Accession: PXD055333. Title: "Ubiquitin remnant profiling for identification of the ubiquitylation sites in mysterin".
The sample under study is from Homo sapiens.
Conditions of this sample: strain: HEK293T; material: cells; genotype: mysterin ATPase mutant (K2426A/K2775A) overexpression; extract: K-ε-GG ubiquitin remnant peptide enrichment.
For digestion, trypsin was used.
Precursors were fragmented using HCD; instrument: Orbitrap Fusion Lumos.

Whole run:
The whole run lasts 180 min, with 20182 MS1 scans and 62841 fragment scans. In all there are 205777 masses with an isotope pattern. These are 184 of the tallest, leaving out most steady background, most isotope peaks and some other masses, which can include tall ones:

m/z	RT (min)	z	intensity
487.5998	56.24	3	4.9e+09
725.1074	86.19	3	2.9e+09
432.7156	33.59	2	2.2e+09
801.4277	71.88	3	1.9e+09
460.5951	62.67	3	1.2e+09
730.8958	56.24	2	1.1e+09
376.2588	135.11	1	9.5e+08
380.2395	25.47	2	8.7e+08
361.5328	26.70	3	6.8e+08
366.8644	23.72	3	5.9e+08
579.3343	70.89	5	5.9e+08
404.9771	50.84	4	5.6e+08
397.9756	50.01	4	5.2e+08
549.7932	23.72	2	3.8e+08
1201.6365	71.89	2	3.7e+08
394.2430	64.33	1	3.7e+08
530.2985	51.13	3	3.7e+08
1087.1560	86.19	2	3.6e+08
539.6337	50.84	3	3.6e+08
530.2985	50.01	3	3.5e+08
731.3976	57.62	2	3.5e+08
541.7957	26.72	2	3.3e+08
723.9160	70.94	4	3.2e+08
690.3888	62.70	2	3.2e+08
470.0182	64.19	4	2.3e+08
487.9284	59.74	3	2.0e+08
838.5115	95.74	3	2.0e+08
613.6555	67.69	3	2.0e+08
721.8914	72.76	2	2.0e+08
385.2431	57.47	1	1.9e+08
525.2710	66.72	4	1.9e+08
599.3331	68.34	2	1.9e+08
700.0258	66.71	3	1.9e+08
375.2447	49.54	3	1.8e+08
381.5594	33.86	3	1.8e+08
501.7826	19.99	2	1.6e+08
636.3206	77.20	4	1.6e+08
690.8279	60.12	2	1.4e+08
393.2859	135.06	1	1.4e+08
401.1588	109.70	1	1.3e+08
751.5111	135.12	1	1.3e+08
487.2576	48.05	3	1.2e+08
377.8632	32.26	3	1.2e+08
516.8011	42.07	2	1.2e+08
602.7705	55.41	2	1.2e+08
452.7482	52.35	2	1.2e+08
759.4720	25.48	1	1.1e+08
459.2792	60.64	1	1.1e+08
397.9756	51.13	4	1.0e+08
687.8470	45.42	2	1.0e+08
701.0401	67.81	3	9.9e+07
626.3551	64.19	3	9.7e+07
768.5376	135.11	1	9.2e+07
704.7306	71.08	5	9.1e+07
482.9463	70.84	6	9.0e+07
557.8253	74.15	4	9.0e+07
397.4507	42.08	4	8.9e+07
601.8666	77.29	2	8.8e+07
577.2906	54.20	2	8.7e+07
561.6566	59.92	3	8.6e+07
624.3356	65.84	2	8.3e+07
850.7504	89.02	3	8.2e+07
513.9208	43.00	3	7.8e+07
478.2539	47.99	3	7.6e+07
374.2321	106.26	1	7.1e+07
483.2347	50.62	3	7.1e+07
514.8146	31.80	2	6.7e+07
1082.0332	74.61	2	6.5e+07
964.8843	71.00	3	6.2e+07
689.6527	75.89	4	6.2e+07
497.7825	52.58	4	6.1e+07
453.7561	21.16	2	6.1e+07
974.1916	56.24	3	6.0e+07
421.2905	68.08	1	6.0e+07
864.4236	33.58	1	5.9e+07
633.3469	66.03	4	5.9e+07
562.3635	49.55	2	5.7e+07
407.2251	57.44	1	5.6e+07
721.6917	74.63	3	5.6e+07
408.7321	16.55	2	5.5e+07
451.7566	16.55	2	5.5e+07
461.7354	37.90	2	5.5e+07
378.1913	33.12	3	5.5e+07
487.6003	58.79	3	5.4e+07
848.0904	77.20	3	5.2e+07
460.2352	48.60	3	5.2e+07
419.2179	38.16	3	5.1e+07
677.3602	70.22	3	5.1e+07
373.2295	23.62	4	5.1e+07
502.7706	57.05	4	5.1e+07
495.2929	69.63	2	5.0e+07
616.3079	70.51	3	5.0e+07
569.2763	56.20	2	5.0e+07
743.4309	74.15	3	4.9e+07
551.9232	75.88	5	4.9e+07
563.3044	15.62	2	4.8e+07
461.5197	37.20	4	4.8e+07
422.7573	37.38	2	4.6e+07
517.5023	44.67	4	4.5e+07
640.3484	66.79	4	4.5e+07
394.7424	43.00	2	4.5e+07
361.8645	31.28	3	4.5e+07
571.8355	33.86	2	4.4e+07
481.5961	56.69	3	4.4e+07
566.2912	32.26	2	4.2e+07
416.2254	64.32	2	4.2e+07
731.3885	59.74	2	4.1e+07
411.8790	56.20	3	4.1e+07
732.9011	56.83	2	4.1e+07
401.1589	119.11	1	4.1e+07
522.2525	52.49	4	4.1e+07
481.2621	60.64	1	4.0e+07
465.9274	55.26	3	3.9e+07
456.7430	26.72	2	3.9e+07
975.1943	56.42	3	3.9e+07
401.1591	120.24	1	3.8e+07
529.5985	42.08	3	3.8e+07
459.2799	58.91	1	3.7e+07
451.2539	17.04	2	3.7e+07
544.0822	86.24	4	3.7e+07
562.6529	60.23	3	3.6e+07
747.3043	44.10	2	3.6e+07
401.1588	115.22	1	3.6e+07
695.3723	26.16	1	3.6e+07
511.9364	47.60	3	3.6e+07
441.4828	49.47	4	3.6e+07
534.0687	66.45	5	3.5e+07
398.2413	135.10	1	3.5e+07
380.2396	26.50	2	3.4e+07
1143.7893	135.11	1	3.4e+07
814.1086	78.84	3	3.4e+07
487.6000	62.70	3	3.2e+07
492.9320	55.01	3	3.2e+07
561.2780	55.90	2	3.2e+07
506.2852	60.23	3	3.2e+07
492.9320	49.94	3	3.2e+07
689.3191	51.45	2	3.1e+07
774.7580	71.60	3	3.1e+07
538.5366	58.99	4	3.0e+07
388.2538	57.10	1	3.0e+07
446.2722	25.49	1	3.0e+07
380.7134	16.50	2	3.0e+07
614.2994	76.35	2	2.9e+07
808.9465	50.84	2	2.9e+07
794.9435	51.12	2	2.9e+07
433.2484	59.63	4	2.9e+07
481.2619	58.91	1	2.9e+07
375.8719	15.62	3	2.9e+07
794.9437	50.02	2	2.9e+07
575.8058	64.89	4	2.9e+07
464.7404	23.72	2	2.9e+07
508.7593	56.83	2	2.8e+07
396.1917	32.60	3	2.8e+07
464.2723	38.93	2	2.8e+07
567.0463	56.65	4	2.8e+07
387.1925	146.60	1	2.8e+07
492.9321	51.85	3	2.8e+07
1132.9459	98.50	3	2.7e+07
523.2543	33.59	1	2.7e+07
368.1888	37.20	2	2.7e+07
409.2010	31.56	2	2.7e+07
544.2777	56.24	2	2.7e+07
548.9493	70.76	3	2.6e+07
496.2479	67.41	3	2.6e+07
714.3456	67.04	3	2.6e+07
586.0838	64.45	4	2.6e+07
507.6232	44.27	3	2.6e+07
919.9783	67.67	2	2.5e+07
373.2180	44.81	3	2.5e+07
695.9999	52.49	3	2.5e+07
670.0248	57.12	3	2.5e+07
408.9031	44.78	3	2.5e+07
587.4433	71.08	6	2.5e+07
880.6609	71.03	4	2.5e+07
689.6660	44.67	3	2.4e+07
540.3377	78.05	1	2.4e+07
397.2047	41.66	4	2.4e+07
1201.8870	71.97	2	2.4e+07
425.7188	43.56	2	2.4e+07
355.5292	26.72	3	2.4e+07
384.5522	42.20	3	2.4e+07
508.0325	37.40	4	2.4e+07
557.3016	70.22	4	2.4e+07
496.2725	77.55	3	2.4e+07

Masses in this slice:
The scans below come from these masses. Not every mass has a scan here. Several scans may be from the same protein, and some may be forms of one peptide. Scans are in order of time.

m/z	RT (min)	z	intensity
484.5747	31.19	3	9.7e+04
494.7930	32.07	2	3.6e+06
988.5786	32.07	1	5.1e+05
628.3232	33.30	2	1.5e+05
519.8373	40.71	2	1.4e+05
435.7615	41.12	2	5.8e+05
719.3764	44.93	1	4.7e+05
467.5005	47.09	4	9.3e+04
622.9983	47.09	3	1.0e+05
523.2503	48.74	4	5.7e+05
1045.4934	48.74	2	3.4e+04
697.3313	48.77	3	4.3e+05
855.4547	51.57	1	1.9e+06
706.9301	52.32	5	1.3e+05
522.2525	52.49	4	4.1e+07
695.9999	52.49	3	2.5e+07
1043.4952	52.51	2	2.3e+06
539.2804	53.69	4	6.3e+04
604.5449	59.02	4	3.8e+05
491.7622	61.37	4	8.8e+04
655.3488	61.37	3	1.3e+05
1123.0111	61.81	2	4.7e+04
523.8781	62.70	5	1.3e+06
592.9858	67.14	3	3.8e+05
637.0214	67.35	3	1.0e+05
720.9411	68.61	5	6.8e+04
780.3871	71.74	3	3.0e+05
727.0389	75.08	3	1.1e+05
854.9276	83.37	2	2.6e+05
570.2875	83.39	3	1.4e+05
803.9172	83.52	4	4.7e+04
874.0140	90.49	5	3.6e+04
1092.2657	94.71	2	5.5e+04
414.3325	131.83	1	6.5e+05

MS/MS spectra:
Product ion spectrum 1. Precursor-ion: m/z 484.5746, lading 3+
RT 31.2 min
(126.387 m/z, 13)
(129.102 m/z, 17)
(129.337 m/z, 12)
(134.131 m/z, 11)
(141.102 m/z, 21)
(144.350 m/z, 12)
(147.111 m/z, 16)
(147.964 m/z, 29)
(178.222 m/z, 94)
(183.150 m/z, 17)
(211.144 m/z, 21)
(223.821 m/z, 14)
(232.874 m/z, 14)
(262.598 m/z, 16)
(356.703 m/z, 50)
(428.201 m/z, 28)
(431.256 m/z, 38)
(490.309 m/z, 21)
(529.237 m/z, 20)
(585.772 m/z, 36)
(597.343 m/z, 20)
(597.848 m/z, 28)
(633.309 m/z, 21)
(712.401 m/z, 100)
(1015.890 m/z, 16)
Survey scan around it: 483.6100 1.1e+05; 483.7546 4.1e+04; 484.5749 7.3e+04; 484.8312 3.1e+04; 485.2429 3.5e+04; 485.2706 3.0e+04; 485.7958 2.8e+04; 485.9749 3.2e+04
Call: no confident match

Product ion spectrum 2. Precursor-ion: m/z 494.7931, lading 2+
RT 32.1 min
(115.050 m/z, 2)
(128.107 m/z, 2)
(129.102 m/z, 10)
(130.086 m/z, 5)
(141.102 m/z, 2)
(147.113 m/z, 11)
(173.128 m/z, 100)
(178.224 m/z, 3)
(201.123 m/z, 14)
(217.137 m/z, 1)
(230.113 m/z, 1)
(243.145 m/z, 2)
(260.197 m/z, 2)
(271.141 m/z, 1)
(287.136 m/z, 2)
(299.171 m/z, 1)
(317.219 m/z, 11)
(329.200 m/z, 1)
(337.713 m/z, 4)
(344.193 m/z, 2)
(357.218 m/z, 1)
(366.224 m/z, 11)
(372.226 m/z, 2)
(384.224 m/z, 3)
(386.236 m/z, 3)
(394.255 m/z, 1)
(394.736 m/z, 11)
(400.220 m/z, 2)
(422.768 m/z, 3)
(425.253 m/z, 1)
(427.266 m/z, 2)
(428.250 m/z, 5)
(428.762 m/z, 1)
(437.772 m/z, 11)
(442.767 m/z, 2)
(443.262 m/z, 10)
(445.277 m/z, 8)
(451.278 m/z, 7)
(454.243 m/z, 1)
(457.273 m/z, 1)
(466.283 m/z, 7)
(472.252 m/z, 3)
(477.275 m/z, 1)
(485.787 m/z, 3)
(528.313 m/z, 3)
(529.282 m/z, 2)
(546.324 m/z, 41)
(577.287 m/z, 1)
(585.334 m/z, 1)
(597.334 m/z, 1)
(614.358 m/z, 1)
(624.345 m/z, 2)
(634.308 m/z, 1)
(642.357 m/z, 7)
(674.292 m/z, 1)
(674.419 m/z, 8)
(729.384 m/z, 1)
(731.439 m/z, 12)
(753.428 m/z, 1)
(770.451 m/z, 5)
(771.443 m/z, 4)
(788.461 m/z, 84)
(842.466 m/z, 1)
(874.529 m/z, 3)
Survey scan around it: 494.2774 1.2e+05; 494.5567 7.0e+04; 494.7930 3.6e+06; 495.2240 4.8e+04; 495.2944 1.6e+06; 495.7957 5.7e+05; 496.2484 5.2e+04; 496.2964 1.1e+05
Call: SIK(gg)TQGLK (99%)
Labelled peaks:
- y1, 147.113
- y2, 260.197
- y3, 317.219
- y4, 445.277
- y5, 546.324
- y6, 788.461
- y6(2+), 394.736
- y7(2+), 451.278
- b2, 201.123
- b3, 443.262
- b6, 729.384
- b7, 842.466
- y1-18, 129.102
- y1-17, 130.086
- y4-18, 427.266
- y4-17, 428.250
- y5-18, 528.313
- y6-18, 770.451
- y6-17, 771.443
- y7-17(2+), 442.767
- b3-18, 425.253
- a2, 173.128
- prec-18(2+), 485.787
- int(TQ), 230.113
- int(TQG), 287.136
- int(QGL), 299.171
- int(K(gg)T), 344.193
- int(TQGL), 400.220
- int(K(gg)TQ-18), 454.243
- int(K(gg)TQ), 472.252
- int(IK(gg)TQ), 585.334

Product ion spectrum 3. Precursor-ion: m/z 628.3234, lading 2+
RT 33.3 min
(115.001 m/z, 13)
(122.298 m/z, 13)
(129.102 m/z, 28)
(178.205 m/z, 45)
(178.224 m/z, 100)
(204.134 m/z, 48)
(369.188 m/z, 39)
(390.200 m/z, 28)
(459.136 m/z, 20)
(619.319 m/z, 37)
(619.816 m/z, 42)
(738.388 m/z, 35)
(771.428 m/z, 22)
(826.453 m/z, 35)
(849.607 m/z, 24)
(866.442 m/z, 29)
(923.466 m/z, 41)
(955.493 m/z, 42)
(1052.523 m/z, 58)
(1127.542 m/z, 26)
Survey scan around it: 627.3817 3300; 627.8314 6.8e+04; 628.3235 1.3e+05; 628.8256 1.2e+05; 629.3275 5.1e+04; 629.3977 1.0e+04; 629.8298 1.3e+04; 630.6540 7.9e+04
Call: RPDQQLQGEGK (99%)
Labelled peaks:
- y2, 204.134
- y4, 390.200
- b3, 369.188
- b6, 738.388
- b7, 866.442
- b8, 923.466
- b9, 1052.523
- y1-18, 129.102
- prec-18(2+), 619.319
- prec-17(2+), 619.816

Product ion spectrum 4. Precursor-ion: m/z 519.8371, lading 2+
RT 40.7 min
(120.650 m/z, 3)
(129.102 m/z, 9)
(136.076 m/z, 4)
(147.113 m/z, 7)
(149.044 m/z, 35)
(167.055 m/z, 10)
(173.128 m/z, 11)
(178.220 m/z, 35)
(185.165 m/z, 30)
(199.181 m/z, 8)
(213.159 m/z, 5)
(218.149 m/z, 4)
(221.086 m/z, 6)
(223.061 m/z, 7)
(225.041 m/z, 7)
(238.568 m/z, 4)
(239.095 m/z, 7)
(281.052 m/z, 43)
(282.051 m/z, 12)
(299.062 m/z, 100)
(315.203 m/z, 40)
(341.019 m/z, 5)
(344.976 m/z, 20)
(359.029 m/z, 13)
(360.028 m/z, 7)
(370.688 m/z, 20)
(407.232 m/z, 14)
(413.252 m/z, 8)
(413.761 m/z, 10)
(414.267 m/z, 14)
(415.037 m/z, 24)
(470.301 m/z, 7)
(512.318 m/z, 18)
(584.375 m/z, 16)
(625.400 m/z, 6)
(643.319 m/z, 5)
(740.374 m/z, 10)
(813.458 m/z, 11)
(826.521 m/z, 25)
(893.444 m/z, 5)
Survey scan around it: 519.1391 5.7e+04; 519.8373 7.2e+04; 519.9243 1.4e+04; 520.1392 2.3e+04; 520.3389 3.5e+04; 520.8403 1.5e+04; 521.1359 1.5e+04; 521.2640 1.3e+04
Call: VIK(gg)AVVPAK (99%)
Labelled peaks:
- y1, 147.113
- y2, 218.149
- y3, 315.203
- y4, 414.267
- y6, 584.375
- y7, 826.521
- y7(2+), 413.761
- y8(2+), 470.301
- b2, 213.159
- b5, 625.400
- y1-18, 129.102
- a2, 185.165
- int(K(gg)AV), 413.252
- int(K(gg)AVV), 512.318

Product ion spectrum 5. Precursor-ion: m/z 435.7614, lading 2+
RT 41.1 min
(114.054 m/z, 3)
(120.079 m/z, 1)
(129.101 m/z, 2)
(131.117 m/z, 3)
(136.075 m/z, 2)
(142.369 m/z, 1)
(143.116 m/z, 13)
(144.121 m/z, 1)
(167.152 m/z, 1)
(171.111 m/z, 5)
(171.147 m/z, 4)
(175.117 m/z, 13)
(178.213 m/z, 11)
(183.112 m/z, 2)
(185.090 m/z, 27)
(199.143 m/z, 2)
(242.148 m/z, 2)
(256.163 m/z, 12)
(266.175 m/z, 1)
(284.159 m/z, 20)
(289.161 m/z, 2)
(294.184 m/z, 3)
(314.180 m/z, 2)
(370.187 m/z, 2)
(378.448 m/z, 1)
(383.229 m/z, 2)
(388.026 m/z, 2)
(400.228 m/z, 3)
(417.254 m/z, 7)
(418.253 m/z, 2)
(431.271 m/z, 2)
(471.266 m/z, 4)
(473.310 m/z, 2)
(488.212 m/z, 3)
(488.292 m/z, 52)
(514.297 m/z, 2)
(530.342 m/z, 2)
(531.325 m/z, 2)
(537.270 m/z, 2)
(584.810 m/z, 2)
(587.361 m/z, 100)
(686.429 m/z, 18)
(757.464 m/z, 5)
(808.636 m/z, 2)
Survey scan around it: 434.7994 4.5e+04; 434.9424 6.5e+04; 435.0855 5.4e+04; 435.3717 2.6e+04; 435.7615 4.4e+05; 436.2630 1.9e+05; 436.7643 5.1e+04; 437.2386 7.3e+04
Call: (ac)-AAVVAK(gg)R (99%)
Labelled peaks:
- y1, 175.117
- y2, 417.254
- y3, 488.292
- y4, 587.361
- y4(2+), 294.184
- y5, 686.429
- y6, 757.464
- b1, 114.054
- b2, 185.090
- b3, 284.159
- b4, 383.229
- y2-17, 400.228
- y3-17, 471.266
- a3, 256.163
- int(AV-28), 143.116
- int(AV), 171.111
- int(VV-28), 171.147
- int(VV), 199.143
- int(AK(gg)), 314.180
- int(AV-28) isotope, 144.121

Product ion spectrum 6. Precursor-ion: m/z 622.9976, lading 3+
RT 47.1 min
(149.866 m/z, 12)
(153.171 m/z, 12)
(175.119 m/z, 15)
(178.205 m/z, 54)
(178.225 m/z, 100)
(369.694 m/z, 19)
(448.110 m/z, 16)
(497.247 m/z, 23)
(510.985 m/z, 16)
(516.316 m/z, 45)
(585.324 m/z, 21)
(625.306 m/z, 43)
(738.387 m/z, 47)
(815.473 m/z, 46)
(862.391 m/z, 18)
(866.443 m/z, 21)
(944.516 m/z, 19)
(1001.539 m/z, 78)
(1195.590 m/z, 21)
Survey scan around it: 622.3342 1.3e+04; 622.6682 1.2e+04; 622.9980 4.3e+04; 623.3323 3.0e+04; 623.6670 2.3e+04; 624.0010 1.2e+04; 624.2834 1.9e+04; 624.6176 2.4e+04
Against scan 3, the neutral mass is about 611.34 Da heavier. Recurring here: scan 3's b6 and b7. Moved by the same mass: scan 3's y2 to 815.473 (y6 here), y4 to 1001.539 (y8 here).
Call: RPDQQLQGEGK(gg)IIDR (99%)
Labelled peaks:
- y1, 175.119
- y4, 516.316
- y6, 815.473
- y7, 944.516
- y8, 1001.539
- b4, 497.247
- b5, 625.306
- b6, 738.387
- b7, 866.443

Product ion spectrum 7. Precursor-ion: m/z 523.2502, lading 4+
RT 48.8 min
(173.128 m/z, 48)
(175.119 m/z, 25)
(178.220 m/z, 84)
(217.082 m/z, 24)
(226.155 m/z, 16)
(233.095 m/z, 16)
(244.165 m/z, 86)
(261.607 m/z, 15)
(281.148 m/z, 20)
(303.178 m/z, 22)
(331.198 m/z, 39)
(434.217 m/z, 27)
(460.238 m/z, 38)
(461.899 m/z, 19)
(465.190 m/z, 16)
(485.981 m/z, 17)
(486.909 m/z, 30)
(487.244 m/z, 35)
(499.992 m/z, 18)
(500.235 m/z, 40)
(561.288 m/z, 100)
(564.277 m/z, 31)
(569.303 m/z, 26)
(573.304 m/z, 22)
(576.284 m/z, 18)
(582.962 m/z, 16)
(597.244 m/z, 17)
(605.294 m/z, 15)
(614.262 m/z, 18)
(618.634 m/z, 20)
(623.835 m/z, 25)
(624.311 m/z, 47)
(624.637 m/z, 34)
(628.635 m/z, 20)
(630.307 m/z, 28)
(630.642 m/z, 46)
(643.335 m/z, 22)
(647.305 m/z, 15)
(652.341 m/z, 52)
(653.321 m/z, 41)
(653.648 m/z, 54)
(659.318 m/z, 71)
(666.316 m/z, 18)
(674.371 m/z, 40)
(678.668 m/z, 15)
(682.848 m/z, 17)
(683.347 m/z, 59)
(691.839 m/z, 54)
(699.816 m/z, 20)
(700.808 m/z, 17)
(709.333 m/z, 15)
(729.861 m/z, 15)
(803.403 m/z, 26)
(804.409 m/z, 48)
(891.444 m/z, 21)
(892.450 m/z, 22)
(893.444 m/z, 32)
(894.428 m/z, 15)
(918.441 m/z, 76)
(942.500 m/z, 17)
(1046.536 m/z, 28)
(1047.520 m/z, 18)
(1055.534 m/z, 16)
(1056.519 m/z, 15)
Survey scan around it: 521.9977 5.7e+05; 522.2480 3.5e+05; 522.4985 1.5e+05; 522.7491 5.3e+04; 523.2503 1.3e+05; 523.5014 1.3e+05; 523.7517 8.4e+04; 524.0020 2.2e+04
Call: GGSGSHNW(kyn)GTVKDELTESPK (90%)
Labelled peaks:
- y2, 244.165
- y3, 331.198
- y4, 460.238
- y5, 561.288
- y5(2+), 281.148
- y6, 674.371
- y7, 803.403
- y8, 918.441
- y9, 1046.536
- y10(2+), 573.304
- y11(2+), 623.835
- y12(2+), 652.341
- y14(2+), 804.409
- y17(3+), 630.307
- y18(3+), 659.318
- b7, 597.244
- y2-18, 226.155
- y12-18(2+), 643.335
- b6-18, 465.190
- b6-18(2+), 233.095
- y17(3+) isotope, 630.642

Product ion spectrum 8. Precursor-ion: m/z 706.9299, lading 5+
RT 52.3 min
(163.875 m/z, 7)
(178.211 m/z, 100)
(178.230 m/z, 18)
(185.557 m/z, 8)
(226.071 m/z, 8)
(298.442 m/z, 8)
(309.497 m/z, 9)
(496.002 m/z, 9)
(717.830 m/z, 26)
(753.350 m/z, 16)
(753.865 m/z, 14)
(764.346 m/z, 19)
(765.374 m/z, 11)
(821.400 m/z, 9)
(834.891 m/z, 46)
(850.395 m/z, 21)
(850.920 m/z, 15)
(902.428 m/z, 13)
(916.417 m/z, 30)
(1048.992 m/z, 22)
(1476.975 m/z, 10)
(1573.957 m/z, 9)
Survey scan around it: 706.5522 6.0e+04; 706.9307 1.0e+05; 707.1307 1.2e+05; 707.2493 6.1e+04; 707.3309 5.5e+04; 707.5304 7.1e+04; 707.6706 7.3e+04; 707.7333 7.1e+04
Call: RRPHK(gg)EEEEEAYYPPAPPPYSETDSQASR (60%); something unlisted (40%)
Labelled peaks:
- y7, 764.346
- y16(2+), 850.395
- b10(2+), 717.830
- b11(2+), 753.350
- b12(2+), 834.891
- b13(2+), 916.417
- b16(2+), 1048.992

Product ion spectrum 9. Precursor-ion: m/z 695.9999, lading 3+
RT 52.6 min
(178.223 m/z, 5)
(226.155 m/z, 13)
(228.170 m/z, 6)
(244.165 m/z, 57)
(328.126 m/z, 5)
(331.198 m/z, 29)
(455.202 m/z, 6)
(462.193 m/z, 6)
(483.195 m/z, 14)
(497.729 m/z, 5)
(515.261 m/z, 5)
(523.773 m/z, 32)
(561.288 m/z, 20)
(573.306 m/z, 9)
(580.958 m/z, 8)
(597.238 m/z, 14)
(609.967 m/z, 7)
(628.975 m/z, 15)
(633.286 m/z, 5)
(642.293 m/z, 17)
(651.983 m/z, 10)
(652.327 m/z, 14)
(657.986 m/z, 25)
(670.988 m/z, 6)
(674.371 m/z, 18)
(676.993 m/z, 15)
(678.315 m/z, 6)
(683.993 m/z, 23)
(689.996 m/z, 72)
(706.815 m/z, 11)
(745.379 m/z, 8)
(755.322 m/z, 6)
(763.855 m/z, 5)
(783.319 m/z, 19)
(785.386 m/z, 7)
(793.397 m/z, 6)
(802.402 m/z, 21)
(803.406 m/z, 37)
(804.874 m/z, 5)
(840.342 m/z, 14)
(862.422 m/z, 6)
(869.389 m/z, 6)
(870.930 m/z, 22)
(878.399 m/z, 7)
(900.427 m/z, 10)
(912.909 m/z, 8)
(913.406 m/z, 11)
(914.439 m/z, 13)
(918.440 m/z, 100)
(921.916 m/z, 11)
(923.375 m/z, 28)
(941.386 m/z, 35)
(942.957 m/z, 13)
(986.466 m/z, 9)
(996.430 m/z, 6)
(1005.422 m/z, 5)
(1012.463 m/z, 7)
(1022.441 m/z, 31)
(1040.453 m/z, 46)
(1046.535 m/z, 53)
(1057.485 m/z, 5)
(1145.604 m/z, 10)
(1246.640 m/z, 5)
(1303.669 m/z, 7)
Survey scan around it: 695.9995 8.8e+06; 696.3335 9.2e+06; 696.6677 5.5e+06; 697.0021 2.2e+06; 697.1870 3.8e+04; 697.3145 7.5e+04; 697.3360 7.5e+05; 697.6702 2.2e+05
Compared with scan 7, the neutral mass is about 3.99 Da lighter. Recurring here: scan 7's b7, y2, y3, y5, y6, y8, y9 and y10(2+). Moved by the same mass, divided by the ion's charge: scan 7's y14(2+) to 802.402, y17(3+) to 628.975, y18(3+) to 657.986.
Call: GGSGSHNWGTVKDELTESPK (99%)
Labelled peaks:
- y2, 244.165
- y3, 331.198
- y5, 561.288
- y6, 674.371
- y8, 918.440
- y9, 1046.535
- y9(2+), 523.773
- y10, 1145.604
- y10(2+), 573.306
- y12, 1303.669
- y13(2+), 745.379
- y14(2+), 802.402
- y15(2+), 870.930
- y16(2+), 914.439
- y17(2+), 942.957
- y17(3+), 628.975
- y18(2+), 986.466
- y18(3+), 657.986
- y19(3+), 676.993
- b6, 483.195
- b7, 597.238
- b8, 783.319
- b9, 840.342
- b10, 941.386
- b11, 1040.453
- b13(2+), 642.293
- b14(2+), 706.815
- b17(2+), 878.399
- b18(2+), 921.916
- y2-18, 226.155
- y8-18, 900.427
- y9-17(2+), 515.261
- y14-18(2+), 793.397
- y15-17(2+), 862.422
- b5-18, 328.126
- b10-18, 923.375
- b10-18(2+), 462.193
- b11-18, 1022.441
- b13-18(2+), 633.286
- b16-18(2+), 804.874
- b17-18(2+), 869.389
- b18-18(2+), 912.909
- b18-17(2+), 913.406
- a6, 455.202
- a8, 755.322
- a11, 1012.463
- prec-18(3+), 689.996
- int(VK), 228.170

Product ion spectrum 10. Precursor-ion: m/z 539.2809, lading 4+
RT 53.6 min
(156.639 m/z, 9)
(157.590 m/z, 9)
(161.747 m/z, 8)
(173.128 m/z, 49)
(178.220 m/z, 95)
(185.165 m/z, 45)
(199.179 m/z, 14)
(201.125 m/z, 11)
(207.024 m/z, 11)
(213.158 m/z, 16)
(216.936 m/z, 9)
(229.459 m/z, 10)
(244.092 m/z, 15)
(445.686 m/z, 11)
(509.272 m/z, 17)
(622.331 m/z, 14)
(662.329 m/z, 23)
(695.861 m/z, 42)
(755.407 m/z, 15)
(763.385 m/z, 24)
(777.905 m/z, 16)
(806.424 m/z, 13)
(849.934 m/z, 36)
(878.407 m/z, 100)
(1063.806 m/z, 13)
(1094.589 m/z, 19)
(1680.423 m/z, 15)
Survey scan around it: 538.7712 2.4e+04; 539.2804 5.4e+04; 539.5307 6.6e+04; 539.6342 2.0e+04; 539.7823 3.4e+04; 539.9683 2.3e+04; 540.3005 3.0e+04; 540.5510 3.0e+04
Call: LVDQSGPPHEPK(gg)FVYQAK (90%)
Labelled peaks:
- y4, 509.272
- y6, 755.407
- y8, 1094.589
- y12(2+), 777.905
- y13(2+), 806.424
- y14(2+), 849.934
- b2, 213.158
- y2-17, 201.125
- a2, 185.165

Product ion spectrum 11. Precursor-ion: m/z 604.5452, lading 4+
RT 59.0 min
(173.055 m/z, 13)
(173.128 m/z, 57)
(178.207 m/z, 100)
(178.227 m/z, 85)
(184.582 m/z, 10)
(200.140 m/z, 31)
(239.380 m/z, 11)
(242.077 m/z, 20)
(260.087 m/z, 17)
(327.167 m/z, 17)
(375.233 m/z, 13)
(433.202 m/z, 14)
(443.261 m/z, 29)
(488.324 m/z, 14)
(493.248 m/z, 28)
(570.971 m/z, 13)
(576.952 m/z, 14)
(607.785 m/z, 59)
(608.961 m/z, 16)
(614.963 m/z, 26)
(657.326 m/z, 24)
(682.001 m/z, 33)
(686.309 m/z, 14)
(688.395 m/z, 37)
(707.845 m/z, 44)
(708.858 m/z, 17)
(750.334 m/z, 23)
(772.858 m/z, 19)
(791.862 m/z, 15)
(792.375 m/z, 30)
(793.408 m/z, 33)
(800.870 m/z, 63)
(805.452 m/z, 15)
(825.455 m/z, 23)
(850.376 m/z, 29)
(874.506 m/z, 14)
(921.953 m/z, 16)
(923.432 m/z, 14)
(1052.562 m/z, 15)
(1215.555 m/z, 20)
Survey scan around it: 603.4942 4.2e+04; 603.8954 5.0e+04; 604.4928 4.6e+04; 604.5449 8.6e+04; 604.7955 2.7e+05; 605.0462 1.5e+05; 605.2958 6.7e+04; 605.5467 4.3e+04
Call: GDSLSLK(gg)GETVNDC(cam)HAEIISR (99%)
Labelled peaks:
- y3, 375.233
- y4, 488.324
- y6, 688.395
- y7, 825.455
- y8(2+), 493.248
- y10(2+), 607.785
- y11(2+), 657.326
- y12(2+), 707.845
- y14(2+), 800.870
- y15(2+), 921.953
- y15(3+), 614.963
- b2, 173.055
- b3, 260.087
- y14-18(2+), 791.862
- y14-17(2+), 792.375
- b3-18, 242.077
- int(SLK(gg)), 443.261

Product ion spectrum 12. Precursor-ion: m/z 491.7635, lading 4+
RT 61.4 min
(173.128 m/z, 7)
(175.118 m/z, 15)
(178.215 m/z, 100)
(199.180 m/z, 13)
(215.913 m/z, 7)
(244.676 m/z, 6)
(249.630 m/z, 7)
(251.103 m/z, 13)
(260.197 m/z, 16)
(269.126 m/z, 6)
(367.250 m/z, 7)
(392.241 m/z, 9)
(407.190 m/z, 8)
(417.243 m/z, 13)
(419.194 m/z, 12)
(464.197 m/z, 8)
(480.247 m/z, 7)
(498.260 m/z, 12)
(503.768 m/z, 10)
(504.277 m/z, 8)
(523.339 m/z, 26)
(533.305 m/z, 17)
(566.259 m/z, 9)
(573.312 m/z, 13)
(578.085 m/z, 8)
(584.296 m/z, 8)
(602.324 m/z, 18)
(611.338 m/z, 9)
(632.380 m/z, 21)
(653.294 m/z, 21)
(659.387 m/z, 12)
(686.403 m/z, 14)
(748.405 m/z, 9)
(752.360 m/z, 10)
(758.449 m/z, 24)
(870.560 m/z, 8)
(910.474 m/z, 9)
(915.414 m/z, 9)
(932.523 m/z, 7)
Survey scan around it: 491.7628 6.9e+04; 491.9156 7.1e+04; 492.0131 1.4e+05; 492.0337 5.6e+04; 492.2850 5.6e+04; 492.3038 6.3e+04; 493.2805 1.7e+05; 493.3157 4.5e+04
Call: RPIVGLGGGK(gg)YVSFEDR (99%)
Labelled peaks:
- y1, 175.118
- y3, 419.194
- y4, 566.259
- y5, 653.294
- y6, 752.360
- y7, 915.414
- b3, 367.250
- b5, 523.339

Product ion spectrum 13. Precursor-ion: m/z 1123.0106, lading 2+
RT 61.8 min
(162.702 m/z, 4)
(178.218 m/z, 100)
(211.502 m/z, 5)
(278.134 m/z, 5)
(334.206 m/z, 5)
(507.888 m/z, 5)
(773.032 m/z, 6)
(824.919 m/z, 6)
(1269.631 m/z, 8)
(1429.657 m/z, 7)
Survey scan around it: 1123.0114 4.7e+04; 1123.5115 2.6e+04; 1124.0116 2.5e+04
Call: DAGGK(gg)SWC(cam)PDC(cam)VQAEPVVR (60%); something unlisted (40%)
Labelled peaks:
- y11, 1269.631
- y12, 1429.657

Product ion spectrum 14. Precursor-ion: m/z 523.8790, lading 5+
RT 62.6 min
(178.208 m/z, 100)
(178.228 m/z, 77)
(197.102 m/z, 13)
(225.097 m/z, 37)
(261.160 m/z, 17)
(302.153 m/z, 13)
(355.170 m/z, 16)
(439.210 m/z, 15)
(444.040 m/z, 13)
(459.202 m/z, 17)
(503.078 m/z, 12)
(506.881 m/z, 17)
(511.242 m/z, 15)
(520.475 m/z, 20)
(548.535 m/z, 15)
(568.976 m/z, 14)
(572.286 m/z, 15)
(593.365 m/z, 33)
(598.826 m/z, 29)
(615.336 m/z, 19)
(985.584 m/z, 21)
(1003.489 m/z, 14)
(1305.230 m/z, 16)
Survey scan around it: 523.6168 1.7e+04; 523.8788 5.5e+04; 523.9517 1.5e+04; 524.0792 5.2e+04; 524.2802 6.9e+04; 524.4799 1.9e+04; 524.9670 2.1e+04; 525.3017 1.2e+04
Call: SHAYIHSVQFSHHVFLNLHTLK (90%)
Labelled peaks:
- y8, 985.584
- b2, 225.097
- b4, 459.202
- b5, 572.286
- b6(2+), 355.170
- b13(3+), 511.242
- y5-18, 593.365
- a2, 197.102
- prec-17(5+), 520.475

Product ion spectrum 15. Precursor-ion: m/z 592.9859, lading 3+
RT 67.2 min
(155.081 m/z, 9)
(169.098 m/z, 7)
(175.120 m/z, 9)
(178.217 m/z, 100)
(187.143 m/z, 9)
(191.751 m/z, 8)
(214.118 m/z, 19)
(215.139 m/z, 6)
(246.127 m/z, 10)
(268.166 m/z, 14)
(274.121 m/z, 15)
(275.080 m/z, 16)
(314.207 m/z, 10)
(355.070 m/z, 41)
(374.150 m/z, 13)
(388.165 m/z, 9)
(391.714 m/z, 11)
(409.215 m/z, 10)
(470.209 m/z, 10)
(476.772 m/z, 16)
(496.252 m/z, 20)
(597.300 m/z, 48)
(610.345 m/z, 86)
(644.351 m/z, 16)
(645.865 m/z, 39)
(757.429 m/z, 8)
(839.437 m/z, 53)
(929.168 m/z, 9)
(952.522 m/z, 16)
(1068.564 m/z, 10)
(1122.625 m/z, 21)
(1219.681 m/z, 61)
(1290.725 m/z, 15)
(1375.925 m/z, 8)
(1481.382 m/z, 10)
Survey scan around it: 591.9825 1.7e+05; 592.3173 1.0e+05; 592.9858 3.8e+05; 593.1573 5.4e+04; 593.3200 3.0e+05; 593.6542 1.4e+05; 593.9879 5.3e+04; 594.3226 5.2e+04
Call: VNC(cam)LAPGLIK(gg)TSFSR (99%)
Labelled peaks:
- y1, 175.120
- y3, 409.215
- y4, 496.252
- y5, 597.300
- y6, 839.437
- y7, 952.522
- y9, 1122.625
- y10, 1219.681
- y10(2+), 610.345
- y11, 1290.725
- y11(2+), 645.865
- b2, 214.118
- b3, 374.150
- b4-17, 470.209
- int(PG), 155.081
- int(AP), 169.098
- int(C(cam)L-28), 246.127
- int(PGL), 268.166
- int(C(cam)L), 274.121
- int(NC(cam)), 275.080
- int(NC(cam)L), 388.165

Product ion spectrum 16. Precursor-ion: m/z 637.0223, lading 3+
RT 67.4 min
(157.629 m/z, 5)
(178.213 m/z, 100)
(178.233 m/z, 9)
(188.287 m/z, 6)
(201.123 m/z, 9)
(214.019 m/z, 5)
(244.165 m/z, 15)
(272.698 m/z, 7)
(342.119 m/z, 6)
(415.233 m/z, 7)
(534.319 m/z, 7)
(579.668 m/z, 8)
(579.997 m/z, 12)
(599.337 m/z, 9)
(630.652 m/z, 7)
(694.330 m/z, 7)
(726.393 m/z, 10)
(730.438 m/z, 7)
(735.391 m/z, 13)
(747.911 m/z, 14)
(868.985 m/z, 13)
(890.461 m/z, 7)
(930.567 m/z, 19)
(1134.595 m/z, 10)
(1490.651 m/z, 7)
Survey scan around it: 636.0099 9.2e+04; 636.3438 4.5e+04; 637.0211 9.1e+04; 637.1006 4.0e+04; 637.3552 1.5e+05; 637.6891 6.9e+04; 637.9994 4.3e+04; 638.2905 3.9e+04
Call: TAK(gg)EQGIHSLEVLITR (90%)
Labelled peaks:
- y6, 730.438
- y8, 930.567
- y9(2+), 534.319
- y13(2+), 747.911
- y14(2+), 868.985
- b3, 415.233

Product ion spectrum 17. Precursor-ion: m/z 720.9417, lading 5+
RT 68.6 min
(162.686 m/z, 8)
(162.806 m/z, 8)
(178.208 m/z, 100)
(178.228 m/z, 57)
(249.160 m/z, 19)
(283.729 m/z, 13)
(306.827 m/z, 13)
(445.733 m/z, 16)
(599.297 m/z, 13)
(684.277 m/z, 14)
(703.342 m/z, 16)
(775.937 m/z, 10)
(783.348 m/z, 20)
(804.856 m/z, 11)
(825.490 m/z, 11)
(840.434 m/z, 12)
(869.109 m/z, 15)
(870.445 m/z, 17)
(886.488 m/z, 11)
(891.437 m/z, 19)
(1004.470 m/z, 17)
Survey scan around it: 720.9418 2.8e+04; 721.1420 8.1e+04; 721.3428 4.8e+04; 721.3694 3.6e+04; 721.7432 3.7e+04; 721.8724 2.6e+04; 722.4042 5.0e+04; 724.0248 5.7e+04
Call: HISEGC(cam)VFIYC(cam)QVGEK(gg)PYWKDPNNDFRK (35%); HISEGC(cam)VFIYC(cam)QVGEKPYWK(gg)DPNNDFRK (20%); something unlisted (45%)
The fragments leave the site open.
Labelled peaks for the first candidate:
- y7(2+), 445.733
- y15(2+), 1004.470
- b6, 684.277
- b7, 783.348

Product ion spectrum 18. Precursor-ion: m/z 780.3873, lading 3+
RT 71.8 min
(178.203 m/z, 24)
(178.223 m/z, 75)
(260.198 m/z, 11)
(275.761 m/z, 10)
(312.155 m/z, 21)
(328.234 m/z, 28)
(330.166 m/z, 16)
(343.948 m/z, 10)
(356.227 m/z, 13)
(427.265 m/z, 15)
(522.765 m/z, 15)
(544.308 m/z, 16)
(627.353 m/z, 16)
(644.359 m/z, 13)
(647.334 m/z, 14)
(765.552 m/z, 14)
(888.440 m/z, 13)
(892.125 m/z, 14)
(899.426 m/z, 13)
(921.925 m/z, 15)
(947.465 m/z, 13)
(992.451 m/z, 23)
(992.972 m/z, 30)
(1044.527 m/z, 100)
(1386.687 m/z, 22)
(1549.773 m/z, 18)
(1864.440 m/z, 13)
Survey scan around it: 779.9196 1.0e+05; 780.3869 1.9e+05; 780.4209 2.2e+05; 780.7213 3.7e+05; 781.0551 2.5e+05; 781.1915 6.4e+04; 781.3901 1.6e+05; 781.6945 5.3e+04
Call: K(gg)IAAEYYDNLPHYNSWIK (90%)
Labelled peaks:
- y2, 260.198
- y7, 947.465
- y8, 1044.527
- y8(2+), 522.765
- y11, 1386.687
- y12, 1549.773
- y16(2+), 992.451
- b2, 356.227
- b3, 427.265
- b5, 627.353
- a2, 328.234

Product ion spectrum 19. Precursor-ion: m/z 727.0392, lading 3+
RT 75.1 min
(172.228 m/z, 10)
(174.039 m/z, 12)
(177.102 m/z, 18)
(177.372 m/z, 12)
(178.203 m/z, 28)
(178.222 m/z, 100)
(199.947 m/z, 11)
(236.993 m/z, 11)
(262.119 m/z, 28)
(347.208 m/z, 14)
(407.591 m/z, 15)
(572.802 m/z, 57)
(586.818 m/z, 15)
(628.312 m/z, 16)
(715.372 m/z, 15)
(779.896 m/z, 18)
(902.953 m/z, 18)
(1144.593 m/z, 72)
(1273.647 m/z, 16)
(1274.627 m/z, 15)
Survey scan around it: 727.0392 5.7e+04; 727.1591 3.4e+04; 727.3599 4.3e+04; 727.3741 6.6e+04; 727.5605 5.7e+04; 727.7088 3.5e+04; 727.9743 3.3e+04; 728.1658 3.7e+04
Call: GFGIFVEGVEPGSKAADSGLK(gg) (60%); GFGIFVEGVEPGSK(gg)AADSGLK (30%)
The fragments leave the site open.
Labelled peaks for the first candidate:
- y11, 1144.593
- y11(2+), 572.802
- y12, 1273.647
- y14(2+), 715.372
- y15(2+), 779.896
- y17(2+), 902.953
- b3, 262.119
- y12-18(2+), 628.312
- a2, 177.102

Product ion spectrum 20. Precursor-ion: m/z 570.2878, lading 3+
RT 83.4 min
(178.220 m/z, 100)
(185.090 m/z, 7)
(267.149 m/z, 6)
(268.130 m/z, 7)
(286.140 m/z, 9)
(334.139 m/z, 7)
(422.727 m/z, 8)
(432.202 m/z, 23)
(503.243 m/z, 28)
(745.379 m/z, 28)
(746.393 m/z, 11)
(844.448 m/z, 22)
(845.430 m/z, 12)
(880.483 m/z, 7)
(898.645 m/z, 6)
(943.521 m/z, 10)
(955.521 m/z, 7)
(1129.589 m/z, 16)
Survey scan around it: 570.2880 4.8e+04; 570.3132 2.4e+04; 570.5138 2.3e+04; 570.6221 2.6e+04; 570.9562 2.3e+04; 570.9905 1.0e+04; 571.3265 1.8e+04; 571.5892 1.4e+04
Call: (ac)-AATFFGEVVK(gg)APC(cam)R (99%)
Labelled peaks:
- y3, 432.202
- y4, 503.243
- y5, 745.379
- y6, 844.448
- y6(2+), 422.727
- y7, 943.521
- y9, 1129.589
- b2, 185.090
- b3, 286.140
- b3-18, 268.130
- int(FGE), 334.139

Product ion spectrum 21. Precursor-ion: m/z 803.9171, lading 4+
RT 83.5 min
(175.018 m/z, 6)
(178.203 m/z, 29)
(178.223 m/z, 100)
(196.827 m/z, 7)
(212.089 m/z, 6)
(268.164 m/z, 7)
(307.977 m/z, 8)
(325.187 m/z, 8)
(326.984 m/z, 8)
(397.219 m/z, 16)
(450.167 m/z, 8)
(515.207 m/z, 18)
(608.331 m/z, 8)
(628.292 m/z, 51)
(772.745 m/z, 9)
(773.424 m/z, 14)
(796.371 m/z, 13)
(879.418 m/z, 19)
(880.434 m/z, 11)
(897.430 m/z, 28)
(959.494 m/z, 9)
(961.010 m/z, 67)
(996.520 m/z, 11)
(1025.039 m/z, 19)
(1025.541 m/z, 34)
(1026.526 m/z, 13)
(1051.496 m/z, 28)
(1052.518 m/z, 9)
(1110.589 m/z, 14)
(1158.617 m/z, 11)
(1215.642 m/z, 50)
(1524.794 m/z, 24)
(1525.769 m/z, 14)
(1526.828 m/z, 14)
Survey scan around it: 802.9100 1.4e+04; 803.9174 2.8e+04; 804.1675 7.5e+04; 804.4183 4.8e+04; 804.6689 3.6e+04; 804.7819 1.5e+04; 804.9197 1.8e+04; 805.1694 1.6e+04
Call: (ac)-MFHGIPATPGIGAPGNKPELYEEVK(gg)LYK (70%); (ac)-MFHGIPATPGIGAPGNKPELYEEVKLYK(gg) (15%); something unlisted (15%)
The fragments leave the site open.
Labelled peaks for the first candidate:
- y11, 1524.794
- y15(2+), 961.010
- y16(2+), 996.520
- y17(2+), 1025.039
- y20(2+), 1158.617
- y20(3+), 772.745
- b4, 515.207
- b5, 628.292
- b7, 796.371
- b8, 897.430
- b10, 1051.496
- b8-18, 879.418
- int(GIP), 268.164
- int(PGIG), 325.187
- int(PGNK), 397.219
- y17(2+) isotope, 1025.541

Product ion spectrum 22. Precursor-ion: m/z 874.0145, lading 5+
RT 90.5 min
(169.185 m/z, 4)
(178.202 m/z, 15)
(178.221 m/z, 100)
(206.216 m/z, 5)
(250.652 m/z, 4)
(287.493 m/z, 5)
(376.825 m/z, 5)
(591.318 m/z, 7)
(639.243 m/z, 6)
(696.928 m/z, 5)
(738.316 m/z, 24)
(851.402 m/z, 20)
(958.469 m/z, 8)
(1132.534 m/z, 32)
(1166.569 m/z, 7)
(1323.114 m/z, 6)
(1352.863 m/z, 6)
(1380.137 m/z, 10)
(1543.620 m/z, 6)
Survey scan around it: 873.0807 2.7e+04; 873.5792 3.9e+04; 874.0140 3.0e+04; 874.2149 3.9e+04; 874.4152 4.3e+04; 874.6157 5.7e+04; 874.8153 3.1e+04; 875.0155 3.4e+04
Call: NHSEGGGVIVNNTESILMSYDHVELTFNDM(ox)K(gg)NVPEAFK (45%); NHSEGGGVIVNNTESILM(ox)SYDHVELTFNDMK(gg)NVPEAFK (10%); something unlisted (45%)
The fragments leave the site open.
Labelled peaks for the first candidate:
- y5, 591.318
- y18(2+), 1132.534
- y21(2+), 1323.114
- b7, 639.243
- b8, 738.316
- b9, 851.402

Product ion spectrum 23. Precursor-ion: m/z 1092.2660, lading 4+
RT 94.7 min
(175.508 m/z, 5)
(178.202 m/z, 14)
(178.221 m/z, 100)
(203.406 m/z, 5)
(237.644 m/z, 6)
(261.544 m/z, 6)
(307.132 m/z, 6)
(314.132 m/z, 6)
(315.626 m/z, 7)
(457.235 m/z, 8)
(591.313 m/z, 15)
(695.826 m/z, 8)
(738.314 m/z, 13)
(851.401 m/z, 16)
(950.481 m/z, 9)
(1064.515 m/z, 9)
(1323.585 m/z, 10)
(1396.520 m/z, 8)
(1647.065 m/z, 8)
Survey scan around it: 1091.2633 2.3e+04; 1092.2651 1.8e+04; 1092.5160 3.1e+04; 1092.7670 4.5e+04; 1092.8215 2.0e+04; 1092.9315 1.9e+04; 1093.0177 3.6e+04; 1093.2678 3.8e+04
Call: NHSEGGGVIVNNTESILMSYDHVELTFNDM(ox)K(gg)NVPEAFK (30%); NHSEGGGVIVNNTESILM(ox)SYDHVELTFNDMK(gg)NVPEAFK (30%); something unlisted (40%)
The fragments leave the site open.
Labelled peaks for the first candidate:
- y5, 591.313
- b8, 738.314
- b9, 851.401
- b10, 950.481
- b11, 1064.515
- b14-18(2+), 695.826

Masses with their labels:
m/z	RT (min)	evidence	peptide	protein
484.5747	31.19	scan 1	unlabelled	-
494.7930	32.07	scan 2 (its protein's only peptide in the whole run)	SIK(gg)TQGLK	ATP13A1 (rests on one peptide)
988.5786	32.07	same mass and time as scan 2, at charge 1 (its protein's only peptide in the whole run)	SIK(gg)TQGLK	ATP13A1 (rests on one peptide)
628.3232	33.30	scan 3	RPDQQLQGEGK	SERBP1
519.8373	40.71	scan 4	VIK(gg)AVVPAK	MAT2A
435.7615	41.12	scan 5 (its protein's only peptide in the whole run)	(ac)-AAVVAK(gg)R	EMC6 (rests on one peptide)
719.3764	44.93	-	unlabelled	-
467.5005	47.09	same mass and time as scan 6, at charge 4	RPDQQLQGEGK(gg)IIDR	SERBP1
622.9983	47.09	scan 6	RPDQQLQGEGK(gg)IIDR	SERBP1
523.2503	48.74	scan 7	GGSGSHNW(kyn)GTVKDELTESPK	SERBP1
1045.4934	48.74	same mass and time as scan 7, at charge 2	GGSGSHNW(kyn)GTVKDELTESPK	SERBP1
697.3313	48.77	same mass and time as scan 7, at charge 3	GGSGSHNW(kyn)GTVKDELTESPK	SERBP1
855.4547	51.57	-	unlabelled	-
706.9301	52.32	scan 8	RRPHK(gg)EEEEEAYYPPAPPPYSETDSQASR (uncertain)	LSR, if the peptide is right
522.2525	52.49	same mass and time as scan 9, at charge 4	GGSGSHNWGTVKDELTESPK	SERBP1
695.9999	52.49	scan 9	GGSGSHNWGTVKDELTESPK	SERBP1
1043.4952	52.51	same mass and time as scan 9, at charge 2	GGSGSHNWGTVKDELTESPK	SERBP1
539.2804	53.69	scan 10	LVDQSGPPHEPK(gg)FVYQAK	ADAR
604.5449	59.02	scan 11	GDSLSLK(gg)GETVNDC(cam)HAEIISR	ADAR
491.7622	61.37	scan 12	RPIVGLGGGK(gg)YVSFEDR	FHL3
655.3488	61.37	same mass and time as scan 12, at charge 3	RPIVGLGGGK(gg)YVSFEDR	FHL3
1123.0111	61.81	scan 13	DAGGK(gg)SWC(cam)PDC(cam)VQAEPVVR (uncertain)	TXNDC17, if the peptide is right
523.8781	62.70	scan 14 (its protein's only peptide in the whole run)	SHAYIHSVQFSHHVFLNLHTLK	USP39 (rests on one peptide)
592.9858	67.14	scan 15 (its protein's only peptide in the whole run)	VNC(cam)LAPGLIK(gg)TSFSR	DHRS4 (or a close relative) (rests on one peptide)
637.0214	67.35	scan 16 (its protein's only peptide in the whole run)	TAK(gg)EQGIHSLEVLITR	a variant or close relative of CLPB (rests on one peptide)
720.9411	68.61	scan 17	HISEGC(cam)VFIYC(cam)QVGEK(gg)PYWKDPNNDFRK (only a guess)	TXNDC17, if the peptide is right
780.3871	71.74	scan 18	K(gg)IAAEYYDNLPHYNSWIK	DEGS1
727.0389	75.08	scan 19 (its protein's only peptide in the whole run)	GFGIFVEGVEPGSKAADSGLK(gg) (site uncertain)	RAPGEF6 (rests on one peptide)
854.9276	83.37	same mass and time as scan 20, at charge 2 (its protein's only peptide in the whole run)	(ac)-AATFFGEVVK(gg)APC(cam)R	PSMG1 (rests on one peptide)
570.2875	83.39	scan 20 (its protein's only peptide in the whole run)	(ac)-AATFFGEVVK(gg)APC(cam)R	PSMG1 (rests on one peptide)
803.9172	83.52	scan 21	(ac)-MFHGIPATPGIGAPGNKPELYEEVK(gg)LYK (site uncertain)	VPS28
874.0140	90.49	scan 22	NHSEGGGVIVNNTESILMSYDHVELTFNDM(ox)K(gg)NVPEAFK (only a guess)	WBP2, if the peptide is right
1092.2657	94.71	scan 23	NHSEGGGVIVNNTESILMSYDHVELTFNDM(ox)K(gg)NVPEAFK (only a guess)	WBP2, if the peptide is right
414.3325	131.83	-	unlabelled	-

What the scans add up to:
- Scans 3, 6, 7 and 9: 3 peptides of SERPINE1 mRNA-binding protein 1 (SERBP1, Q8NC51). These scans cover residues 112-126 and 217-236 of its 408 residues.
- Scans 10 and 11: 2 peptides of Double-stranded RNA-specific adenosine deaminase (ADAR, P55265). These scans cover residues 746-763 and 896-916 of its 1226 residues.